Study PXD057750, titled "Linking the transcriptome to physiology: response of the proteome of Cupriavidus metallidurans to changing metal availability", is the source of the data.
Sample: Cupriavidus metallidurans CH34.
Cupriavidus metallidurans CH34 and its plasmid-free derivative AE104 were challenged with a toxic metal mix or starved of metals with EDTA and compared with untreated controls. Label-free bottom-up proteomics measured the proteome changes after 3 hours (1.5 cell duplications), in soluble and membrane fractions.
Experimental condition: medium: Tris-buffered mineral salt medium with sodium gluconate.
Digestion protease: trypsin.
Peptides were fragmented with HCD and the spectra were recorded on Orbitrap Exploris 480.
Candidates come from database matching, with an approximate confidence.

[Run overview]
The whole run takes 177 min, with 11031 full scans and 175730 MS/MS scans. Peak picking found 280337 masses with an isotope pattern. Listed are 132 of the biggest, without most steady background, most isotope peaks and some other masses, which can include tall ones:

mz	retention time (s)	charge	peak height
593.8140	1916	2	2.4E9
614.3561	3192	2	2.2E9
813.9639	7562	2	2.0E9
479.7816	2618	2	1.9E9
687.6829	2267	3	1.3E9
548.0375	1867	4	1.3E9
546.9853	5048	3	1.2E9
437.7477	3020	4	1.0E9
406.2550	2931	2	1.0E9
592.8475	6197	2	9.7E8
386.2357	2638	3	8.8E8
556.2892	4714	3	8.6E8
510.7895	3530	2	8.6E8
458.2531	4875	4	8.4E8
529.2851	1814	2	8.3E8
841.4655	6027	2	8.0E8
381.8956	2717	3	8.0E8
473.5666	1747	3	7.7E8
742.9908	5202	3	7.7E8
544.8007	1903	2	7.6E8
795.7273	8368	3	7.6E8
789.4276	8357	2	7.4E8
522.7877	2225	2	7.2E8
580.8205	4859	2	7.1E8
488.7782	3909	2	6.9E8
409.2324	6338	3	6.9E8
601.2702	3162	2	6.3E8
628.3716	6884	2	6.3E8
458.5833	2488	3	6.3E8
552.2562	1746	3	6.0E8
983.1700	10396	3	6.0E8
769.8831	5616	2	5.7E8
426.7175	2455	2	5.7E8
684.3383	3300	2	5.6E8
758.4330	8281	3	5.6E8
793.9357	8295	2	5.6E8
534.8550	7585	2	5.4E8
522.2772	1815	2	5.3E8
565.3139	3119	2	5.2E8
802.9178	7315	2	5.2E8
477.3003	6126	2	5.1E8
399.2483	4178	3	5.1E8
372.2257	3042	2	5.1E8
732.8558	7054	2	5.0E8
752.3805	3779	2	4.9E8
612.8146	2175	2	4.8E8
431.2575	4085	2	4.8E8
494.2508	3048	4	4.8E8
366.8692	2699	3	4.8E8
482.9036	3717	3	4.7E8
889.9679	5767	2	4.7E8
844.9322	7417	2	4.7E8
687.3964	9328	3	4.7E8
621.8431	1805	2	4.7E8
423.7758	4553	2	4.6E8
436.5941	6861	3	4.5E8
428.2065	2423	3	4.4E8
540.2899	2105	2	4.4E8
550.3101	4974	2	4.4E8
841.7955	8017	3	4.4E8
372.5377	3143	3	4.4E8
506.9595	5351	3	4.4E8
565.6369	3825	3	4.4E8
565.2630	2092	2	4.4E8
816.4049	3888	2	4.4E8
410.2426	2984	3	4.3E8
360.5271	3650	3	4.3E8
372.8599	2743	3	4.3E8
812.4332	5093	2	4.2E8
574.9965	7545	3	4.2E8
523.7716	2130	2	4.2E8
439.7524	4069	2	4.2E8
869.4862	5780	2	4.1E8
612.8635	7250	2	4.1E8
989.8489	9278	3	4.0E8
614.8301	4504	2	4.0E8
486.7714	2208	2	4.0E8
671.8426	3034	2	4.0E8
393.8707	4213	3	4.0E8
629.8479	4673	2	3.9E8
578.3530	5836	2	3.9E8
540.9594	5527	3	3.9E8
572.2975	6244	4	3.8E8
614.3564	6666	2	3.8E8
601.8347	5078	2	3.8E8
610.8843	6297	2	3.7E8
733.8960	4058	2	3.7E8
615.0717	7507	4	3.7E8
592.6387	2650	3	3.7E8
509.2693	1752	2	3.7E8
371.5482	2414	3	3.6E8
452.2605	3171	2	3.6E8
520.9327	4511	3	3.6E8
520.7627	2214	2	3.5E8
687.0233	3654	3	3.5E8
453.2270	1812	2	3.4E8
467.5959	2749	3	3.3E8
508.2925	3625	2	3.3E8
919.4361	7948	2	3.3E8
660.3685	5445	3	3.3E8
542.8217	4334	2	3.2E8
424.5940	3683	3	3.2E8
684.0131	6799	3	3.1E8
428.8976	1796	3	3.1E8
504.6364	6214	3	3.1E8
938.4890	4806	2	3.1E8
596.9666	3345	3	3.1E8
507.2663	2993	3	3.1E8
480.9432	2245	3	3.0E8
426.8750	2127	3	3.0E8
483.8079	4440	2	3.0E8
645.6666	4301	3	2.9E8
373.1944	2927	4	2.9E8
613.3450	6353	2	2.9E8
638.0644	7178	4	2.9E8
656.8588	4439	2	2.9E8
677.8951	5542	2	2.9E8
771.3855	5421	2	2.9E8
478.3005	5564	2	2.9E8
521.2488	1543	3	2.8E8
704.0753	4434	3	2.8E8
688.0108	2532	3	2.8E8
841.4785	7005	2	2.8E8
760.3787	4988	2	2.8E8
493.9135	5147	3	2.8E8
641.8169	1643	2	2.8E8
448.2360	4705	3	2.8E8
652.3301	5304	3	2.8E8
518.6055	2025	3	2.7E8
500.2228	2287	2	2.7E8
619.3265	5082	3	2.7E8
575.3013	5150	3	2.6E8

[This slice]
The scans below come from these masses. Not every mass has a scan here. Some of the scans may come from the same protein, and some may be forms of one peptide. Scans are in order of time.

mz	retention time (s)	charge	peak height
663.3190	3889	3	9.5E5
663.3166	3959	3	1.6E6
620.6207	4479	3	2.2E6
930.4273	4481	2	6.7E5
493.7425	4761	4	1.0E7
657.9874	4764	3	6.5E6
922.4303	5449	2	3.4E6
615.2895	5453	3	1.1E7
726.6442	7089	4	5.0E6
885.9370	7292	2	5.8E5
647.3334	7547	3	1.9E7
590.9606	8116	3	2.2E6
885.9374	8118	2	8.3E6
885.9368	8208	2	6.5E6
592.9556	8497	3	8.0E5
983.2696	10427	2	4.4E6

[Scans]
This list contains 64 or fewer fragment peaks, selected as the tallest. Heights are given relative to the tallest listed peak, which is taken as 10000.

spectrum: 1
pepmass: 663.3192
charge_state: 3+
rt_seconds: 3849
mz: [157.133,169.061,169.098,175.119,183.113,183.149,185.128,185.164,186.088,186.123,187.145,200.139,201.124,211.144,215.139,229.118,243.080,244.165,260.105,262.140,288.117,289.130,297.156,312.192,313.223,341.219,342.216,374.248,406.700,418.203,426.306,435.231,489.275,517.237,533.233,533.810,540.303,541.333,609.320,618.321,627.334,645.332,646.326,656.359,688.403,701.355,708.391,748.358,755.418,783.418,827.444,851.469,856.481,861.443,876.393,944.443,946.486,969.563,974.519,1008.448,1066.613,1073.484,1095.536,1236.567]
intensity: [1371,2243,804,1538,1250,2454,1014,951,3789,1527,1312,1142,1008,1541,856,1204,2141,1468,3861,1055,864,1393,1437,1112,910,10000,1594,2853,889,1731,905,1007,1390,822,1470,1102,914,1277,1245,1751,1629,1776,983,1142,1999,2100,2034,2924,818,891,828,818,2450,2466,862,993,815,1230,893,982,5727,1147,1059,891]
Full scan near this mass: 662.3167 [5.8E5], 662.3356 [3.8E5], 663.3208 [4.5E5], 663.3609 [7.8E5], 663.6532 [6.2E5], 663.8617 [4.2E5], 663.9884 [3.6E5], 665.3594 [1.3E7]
Fragment matches: [(374.248, "y3"), (489.275, "y4"), (618.321, "y5"), (1008.448, "y8"), (200.139, "b2"), (313.223, "b3"), (426.306, "b4"), (541.333, "b5"), (688.403, "b6"), (851.469, "b7"), (1095.536, "b9"), (701.355, "y6-CH4SO"), (876.393, "y7-NH3"), (944.443, "y8-CH4SO"), (1073.484, "y9-CH4SO"), (183.113, "b2-NH3")]
ID: KALLDFYEDQM(ox)EDARK - secure
Protein: Isocitrate dehydrogenase [NADP] (icdA, Q1LGX5)
Further peaks fit a co-eluting peptide: MQPLTVESVPPK [z=2] - y2 244.165, b2 260.105, y3 341.219, y6 656.359, y8 856.481, y9 969.563, y10 1066.613

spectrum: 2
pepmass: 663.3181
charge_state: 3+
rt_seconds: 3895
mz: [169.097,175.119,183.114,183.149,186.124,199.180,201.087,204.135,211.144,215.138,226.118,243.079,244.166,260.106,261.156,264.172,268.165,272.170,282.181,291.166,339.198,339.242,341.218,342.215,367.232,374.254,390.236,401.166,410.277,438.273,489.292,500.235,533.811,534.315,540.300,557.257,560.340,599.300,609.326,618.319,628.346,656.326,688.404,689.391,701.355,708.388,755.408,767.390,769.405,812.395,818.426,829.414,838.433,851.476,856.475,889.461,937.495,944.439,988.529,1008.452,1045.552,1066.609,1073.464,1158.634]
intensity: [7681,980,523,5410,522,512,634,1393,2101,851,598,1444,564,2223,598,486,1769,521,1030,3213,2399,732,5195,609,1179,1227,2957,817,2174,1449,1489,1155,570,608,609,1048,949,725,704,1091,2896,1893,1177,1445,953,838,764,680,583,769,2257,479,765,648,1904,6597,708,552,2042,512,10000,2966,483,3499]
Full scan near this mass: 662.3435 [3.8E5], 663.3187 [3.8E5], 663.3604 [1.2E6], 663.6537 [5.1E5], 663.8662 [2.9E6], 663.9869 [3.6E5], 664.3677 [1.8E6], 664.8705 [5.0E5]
The same precursor as scan 1. Recurring here: scan 1's b6, b7, y3, y5 and y8.
Fragment matches: [(374.254, "y3"), (618.319, "y5"), (1008.452, "y8"), (688.404, "b6"), (851.476, "b7"), (183.114, "b2-NH3")]
ID: KALLDFYEDQM(ox)EDARK - probable
Protein: Isocitrate dehydrogenase [NADP] (icdA, Q1LGX5)

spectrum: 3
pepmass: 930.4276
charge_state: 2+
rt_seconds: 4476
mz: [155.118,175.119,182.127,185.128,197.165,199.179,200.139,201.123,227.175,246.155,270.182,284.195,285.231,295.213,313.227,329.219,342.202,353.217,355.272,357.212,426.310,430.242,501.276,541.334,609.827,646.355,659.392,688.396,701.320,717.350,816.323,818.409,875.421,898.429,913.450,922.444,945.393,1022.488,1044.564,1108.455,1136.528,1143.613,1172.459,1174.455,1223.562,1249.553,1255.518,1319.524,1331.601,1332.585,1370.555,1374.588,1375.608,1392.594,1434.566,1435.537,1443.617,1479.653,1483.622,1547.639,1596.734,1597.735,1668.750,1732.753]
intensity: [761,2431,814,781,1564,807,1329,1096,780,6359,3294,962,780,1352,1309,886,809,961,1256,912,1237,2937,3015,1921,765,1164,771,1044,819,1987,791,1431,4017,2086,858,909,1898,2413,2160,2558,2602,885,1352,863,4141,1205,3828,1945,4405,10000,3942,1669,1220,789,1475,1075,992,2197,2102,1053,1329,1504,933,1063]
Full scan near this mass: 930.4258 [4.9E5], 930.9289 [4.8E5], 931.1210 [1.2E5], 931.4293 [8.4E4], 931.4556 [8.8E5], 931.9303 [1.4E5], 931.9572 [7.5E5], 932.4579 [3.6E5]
Compared with scan 1, the neutral mass is about 128.10 Da lighter. The peaks in common include scan 1's b2, b3, b4, b5 and b6. Moved by the same mass: that scan's y3 to 246.155 (y2 here).
Fragment matches: [(175.119, "y1"), (246.155, "y2"), (1172.459, "y9"), (1319.524, "y10"), (1434.566, "y11"), (1547.639, "y12"), (200.139, "b2"), (313.227, "b3"), (426.310, "b4"), (541.334, "b5"), (688.396, "b6"), (701.320, "y6-CH4SO"), (945.393, "y8-CH4SO"), (1108.455, "y9-CH4SO"), (1255.518, "y10-CH4SO"), (1370.555, "y11-CH4SO"), (182.127, "b2-H2O"), (295.213, "b3-H2O"), (285.231, "a3"), (898.429, "prec-CH4SO++"), (342.202, "internal-LLD")]
ID: KALLDFYEDQM(ox)EDAR - secure
Protein: Isocitrate dehydrogenase [NADP] (icdA, Q1LGX5)

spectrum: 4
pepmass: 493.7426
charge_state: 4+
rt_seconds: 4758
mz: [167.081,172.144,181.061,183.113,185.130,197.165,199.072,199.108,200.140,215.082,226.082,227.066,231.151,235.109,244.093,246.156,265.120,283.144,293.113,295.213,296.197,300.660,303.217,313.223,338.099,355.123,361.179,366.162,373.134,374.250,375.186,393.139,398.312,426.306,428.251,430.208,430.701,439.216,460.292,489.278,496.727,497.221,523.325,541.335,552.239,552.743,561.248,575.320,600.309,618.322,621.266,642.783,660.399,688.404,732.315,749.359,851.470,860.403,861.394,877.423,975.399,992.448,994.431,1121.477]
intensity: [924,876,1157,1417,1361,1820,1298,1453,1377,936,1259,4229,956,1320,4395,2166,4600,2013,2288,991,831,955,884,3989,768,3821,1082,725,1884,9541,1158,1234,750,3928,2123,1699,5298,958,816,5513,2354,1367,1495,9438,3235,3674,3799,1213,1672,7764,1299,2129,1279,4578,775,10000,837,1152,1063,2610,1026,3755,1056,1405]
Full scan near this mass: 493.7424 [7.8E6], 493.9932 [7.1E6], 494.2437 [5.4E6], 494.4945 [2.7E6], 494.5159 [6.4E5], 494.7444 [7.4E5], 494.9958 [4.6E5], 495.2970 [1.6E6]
Compared with scan 2, the neutral mass is about 15.99 Da lighter. The peaks in common include that scan's b6, b7, y3 and y5. Shifted by that mass: that scan's y8 to 992.448.
Fragment matches: [(303.217, "y2"), (374.250, "y3"), (489.278, "y4"), (618.322, "y5"), (749.359, "y6"), (375.186, "y6++"), (877.423, "y7"), (439.216, "y7++"), (992.448, "y8"), (496.727, "y8++"), (1121.477, "y9"), (561.248, "y9++"), (642.783, "y10++"), (200.140, "b2"), (313.223, "b3"), (426.306, "b4"), (541.335, "b5"), (688.404, "b6"), (851.470, "b7"), (600.309, "y5-H2O"), (300.660, "y5-H2O++"), (860.403, "y7-NH3"), (430.208, "y7-H2O++"), (430.701, "y7-NH3++"), (552.239, "y9-H2O++"), (552.743, "y9-NH3++"), (183.113, "b2-NH3"), (295.213, "b3-H2O"), (296.197, "b3-NH3"), (523.325, "b5-H2O"), (172.144, "a2"), (398.312, "a4"), (185.130, "internal-AL"), (244.093, "internal-DQ"), (265.120, "internal-YE-CO"), (293.113, "internal-YE"), (355.123, "internal-EDQ-H2O"), (373.134, "internal-EDQ")]
ID: KALLDFYEDQMEDARK - secure
Protein: Isocitrate dehydrogenase [NADP] (icdA, Q1LGX5)

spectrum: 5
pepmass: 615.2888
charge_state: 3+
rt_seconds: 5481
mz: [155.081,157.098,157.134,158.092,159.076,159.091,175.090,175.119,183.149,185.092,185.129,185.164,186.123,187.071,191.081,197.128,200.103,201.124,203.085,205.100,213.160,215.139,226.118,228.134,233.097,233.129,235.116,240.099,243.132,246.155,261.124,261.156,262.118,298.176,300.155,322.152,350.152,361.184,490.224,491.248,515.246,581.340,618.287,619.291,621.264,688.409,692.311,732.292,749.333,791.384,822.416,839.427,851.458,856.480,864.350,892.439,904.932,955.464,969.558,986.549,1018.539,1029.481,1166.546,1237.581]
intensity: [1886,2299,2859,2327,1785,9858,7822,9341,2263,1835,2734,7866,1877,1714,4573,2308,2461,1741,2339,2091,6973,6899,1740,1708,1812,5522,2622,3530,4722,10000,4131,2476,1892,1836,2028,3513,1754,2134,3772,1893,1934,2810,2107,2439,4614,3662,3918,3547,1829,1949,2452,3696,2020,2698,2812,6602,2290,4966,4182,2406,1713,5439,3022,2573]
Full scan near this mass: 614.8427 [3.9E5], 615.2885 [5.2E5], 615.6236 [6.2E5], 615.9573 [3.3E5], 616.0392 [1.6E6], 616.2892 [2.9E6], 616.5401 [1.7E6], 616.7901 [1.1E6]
Against scan 3, the neutral mass is about 16.00 Da lighter. The peaks in common include scan 3's b6, y1 and y2.
Fragment matches: [(175.119, "y1"), (246.155, "y2"), (361.184, "y3"), (490.224, "y4"), (621.264, "y5"), (864.350, "y7"), (688.409, "b6"), (851.458, "b7"), (158.092, "y1-NH3"), (732.292, "y6-NH3")]
ID: KALLDFYEDQMEDAR - secure
Protein: Isocitrate dehydrogenase [NADP] (icdA, Q1LGX5)
Further peaks fit a co-eluting peptide: AMYWTMAQQLAHHTVSGC(cam)NVR [z=4] - b2 203.085, y6 692.311, y7 791.384, y9 1029.481, y10 1166.546, y11 1237.581

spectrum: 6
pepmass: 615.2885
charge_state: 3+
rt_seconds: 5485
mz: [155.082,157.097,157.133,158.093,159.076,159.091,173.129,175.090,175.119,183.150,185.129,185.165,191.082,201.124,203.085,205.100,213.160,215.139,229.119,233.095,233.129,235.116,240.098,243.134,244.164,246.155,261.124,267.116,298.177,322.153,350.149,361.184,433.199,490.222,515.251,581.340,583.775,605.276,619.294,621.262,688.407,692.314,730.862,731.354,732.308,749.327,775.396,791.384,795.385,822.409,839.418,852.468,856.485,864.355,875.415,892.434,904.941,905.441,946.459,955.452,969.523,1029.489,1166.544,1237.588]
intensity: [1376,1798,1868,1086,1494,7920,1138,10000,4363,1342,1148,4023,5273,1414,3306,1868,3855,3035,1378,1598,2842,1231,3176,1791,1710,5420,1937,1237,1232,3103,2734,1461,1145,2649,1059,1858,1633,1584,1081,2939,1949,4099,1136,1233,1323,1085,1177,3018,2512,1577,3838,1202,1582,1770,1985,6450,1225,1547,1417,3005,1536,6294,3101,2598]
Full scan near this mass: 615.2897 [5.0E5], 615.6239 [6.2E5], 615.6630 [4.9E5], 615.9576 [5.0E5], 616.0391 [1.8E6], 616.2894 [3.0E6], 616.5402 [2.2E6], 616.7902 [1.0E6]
The same precursor as scan 5 and at about the same time. Recurring here: that scan's b6, y1, y2, y3, y4, y5 and y7.
Fragment matches: [(175.119, "y1"), (246.155, "y2"), (361.184, "y3"), (490.222, "y4"), (621.262, "y5"), (749.327, "y6"), (864.355, "y7"), (688.407, "b6"), (158.093, "y1-NH3"), (732.308, "y6-NH3")]
ID: KALLDFYEDQMEDAR - secure
Protein: Isocitrate dehydrogenase [NADP] (icdA, Q1LGX5)
Further peaks fit a co-eluting peptide: AMYWTMAQQLAHHTVSGC(cam)NVR [z=4] - b2 203.085, y6 692.314, y7 791.384, y8 892.434, y9 1029.489, y10 1166.544, y11 1237.588

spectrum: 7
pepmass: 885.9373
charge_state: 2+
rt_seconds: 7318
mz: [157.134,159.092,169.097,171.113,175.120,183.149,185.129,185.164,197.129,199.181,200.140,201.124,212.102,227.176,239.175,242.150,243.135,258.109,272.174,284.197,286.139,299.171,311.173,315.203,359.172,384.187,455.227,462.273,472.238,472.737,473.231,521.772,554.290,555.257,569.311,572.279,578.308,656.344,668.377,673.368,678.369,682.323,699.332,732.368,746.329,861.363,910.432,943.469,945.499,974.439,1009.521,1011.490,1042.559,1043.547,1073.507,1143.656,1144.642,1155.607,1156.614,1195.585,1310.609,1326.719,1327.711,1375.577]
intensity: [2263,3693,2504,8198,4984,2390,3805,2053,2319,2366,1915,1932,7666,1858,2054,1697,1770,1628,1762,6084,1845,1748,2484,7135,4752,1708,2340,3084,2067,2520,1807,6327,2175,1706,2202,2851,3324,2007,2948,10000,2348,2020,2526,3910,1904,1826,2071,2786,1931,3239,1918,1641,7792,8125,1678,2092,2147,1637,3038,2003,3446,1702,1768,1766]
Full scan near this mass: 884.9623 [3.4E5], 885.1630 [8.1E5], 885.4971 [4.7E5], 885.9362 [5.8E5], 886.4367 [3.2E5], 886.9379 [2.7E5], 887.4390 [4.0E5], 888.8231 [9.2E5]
Fragment matches: [(746.329, "y6"), (861.363, "y7"), (974.439, "y8"), (1073.507, "y9"), (171.113, "b2"), (284.197, "b3"), (682.323, "y6-CH4SO"), (1310.609, "y12-CH4SO")]
ID: VALLDGEVIDSMFM(ox)SK - favoured; alternatively VALLDGEVIDSM(ox)FMSK - outside chance
Too few site-determining ions to place the modification firmly.
Protein: Isocitrate dehydrogenase [NADP] (icdA, Q1LGX5)

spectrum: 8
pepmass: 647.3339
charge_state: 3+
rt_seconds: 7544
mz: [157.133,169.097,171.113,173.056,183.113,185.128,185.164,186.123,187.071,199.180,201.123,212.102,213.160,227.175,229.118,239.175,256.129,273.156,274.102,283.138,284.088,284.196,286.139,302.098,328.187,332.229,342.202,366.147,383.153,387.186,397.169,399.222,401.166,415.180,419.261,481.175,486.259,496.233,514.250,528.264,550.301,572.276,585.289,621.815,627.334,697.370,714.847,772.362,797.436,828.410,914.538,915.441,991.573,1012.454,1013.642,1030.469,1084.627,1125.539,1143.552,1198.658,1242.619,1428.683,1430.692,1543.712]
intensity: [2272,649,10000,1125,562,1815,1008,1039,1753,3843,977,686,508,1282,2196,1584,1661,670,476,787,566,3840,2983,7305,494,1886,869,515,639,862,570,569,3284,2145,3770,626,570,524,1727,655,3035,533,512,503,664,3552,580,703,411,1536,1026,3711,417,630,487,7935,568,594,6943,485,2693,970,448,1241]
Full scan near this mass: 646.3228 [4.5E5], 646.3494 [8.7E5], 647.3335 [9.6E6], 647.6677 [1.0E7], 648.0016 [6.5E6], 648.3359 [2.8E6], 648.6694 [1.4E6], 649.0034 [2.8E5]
Fragment matches: [(332.229, "y2"), (419.261, "y3"), (550.301, "y4"), (697.370, "y5"), (828.410, "y6"), (915.441, "y7"), (1030.469, "y8"), (1143.552, "y9"), (572.276, "y9++"), (1242.619, "y10"), (621.815, "y10++"), (1428.683, "y12"), (714.847, "y12++"), (1543.712, "y13"), (772.362, "y13++"), (171.113, "b2"), (284.196, "b3"), (797.436, "b8"), (186.123, "y1-H2O"), (1012.454, "y8-H2O"), (1125.539, "y9-H2O"), (157.133, "internal-AL-CO"), (173.056, "internal-DG"), (185.128, "internal-AL"), (185.164, "internal-VI-CO"), (187.071, "internal-GE"), (199.180, "internal-LL-CO"), (201.123, "internal-LD-CO"), (213.160, "internal-VI"), (227.175, "internal-LL"), (229.118, "internal-LD"), (284.088, "internal-DGE-H2O"), (286.139, "internal-LDG"), (302.098, "internal-DGE"), (328.187, "internal-VID"), (342.202, "internal-LLD"), (366.147, "internal-SMF"), (399.222, "internal-LLDG"), (401.166, "internal-DGEV"), (415.180, "internal-LDGE"), (481.175, "internal-DSMF")]
ID: VALLDGEVIDSMFMSKK(cam) - uncertain; alternatively VALLDGEVIDSMFMSK(cam)K - outside chance
Too few site-determining ions to place the modification firmly.
Protein: Isocitrate dehydrogenase [NADP] (icdA, Q1LGX5), if the peptide is right

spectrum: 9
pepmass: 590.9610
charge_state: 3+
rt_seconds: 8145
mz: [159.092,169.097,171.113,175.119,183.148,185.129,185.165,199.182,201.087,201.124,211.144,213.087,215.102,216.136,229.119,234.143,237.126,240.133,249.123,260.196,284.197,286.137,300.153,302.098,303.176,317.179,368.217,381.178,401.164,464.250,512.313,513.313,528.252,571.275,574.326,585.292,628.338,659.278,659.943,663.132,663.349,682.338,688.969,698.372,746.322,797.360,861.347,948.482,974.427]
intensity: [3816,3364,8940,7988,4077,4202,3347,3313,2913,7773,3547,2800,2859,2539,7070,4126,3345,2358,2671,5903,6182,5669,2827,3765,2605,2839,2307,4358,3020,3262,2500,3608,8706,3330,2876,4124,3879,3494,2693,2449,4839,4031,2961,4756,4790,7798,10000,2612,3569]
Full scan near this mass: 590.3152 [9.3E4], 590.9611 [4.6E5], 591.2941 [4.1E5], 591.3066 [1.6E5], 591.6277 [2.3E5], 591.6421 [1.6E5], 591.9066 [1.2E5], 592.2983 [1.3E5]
Fragment matches: [(234.143, "y2"), (381.178, "y3"), (528.252, "y4"), (659.278, "y5"), (746.322, "y6"), (861.347, "y7"), (974.427, "y8"), (171.113, "b2"), (284.197, "b3"), (512.313, "b5"), (698.372, "b7"), (216.136, "y2-H2O"), (317.179, "y3-CH4SO"), (464.250, "y4-CH4SO"), (585.292, "prec-NH3+++"), (302.098, "internal-DGE"), (401.164, "internal-DGEV")]
ID: VALLDGEVIDSMFM(ox)SK - secure
Protein: Isocitrate dehydrogenase [NADP] (icdA, Q1LGX5)

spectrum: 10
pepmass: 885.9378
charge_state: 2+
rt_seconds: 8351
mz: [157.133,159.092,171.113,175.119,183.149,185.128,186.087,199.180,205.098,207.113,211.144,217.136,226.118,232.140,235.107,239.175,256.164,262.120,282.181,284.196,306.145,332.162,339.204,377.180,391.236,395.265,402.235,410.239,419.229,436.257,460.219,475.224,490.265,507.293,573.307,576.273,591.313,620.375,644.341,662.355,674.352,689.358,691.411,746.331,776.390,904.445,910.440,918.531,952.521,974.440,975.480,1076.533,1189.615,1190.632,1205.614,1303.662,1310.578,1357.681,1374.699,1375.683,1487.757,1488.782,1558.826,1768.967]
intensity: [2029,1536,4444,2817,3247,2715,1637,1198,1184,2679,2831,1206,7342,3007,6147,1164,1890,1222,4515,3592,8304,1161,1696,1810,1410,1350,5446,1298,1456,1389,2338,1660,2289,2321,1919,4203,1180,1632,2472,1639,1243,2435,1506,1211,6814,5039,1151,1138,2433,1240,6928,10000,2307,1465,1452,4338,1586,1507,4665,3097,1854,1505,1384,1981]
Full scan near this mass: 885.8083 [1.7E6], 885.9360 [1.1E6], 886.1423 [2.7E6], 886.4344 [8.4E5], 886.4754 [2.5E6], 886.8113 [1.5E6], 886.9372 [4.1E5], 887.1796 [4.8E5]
The same neutral mass as scan 9, at another charge, but 3 min later. Recurring here: scan 9's b2, b3, y6 and y8.
Fragment matches: [(746.331, "y6"), (974.440, "y8"), (171.113, "b2"), (284.196, "b3"), (910.440, "y8-CH4SO")]
ID: VALLDGEVIDSMFM(ox)SK - uncertain; alternatively VALLDGEVIDSM(ox)FMSK - outside chance
Too few site-determining ions to place the modification firmly.
Protein: Isocitrate dehydrogenase [NADP] (icdA, Q1LGX5)
Further peaks fit a co-eluting peptide: YAALATAPQPLAIANLTAQSITNEGR [z=3] - y1 175.119, y2 232.140, b2 235.107, b3 306.145, b4 419.229, y4 475.224, b5 490.265, y5 576.273, b6 591.313, b7 662.355, y6 689.358, y7 776.390, y8 904.445, y9 975.480, y10 1076.533, y11 1189.615, y12 1303.662, y13 1374.699, y15 1558.826

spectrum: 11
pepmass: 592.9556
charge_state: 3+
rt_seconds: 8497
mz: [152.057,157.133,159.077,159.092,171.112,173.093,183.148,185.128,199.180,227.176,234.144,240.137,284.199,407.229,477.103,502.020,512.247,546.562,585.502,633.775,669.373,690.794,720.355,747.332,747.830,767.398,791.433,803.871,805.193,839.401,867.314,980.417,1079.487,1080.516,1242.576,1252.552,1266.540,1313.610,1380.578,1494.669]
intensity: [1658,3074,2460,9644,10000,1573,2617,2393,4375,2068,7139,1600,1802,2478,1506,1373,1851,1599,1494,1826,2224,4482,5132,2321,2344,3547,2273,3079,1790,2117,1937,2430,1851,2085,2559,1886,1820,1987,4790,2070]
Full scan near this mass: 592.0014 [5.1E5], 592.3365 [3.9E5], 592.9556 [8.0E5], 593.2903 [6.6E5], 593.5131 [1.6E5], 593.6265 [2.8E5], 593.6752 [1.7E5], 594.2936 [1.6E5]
Compared with scan 9, the neutral mass is about 5.98 Da heavier. The peaks in common include scan 9's b2, b3 and y2. Shifted by that mass: that scan's y8 to 980.417.
Fragment matches: [(234.144, "y2"), (512.247, "y4"), (980.417, "y8"), (1079.487, "y9"), (1380.578, "y12"), (690.794, "y12++"), (747.332, "y13++"), (803.871, "y14++"), (839.401, "y15++"), (171.112, "b2"), (284.199, "b3"), (747.830, "y13++ 13C")]
ID: VALLDGEVIDSMFMSK + a sodium ion in place of a proton (+21.982 Da) (site open) - probable
Protein: Isocitrate dehydrogenase [NADP] (icdA, Q1LGX5)

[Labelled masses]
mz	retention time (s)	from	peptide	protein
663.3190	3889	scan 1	KALLDFYEDQM(ox)EDARK	icdA
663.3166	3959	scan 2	KALLDFYEDQM(ox)EDARK	icdA
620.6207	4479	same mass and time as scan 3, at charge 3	KALLDFYEDQM(ox)EDAR	icdA
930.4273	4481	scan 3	KALLDFYEDQM(ox)EDAR	icdA
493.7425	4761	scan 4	KALLDFYEDQMEDARK	icdA
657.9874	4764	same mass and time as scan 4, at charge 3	KALLDFYEDQMEDARK	icdA
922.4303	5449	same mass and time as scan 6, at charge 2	KALLDFYEDQMEDAR	icdA
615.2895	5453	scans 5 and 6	KALLDFYEDQMEDAR	icdA
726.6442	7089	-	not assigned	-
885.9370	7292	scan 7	VALLDGEVIDSMFM(ox)SK (site uncertain)	icdA
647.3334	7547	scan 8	VALLDGEVIDSMFMSKK(cam) (only a guess)	icdA, if the peptide is right
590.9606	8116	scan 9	VALLDGEVIDSMFM(ox)SK	icdA
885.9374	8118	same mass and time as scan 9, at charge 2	VALLDGEVIDSMFM(ox)SK	icdA
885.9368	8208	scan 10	VALLDGEVIDSMFM(ox)SK (site uncertain)	icdA
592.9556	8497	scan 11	VALLDGEVIDSMFMSK with a sodium ion in place of a proton (+21.982 Da) (unlocalised)	icdA
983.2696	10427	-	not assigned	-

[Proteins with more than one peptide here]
- Scans 1, 2, 3, 4, 5, 6, 7, 9, 10 and 11: 3 peptides of Isocitrate dehydrogenase [NADP] (icdA, Q1LGX5). These scans cover residues 216-247 of its 747 residues. Scan 8 may belong here too.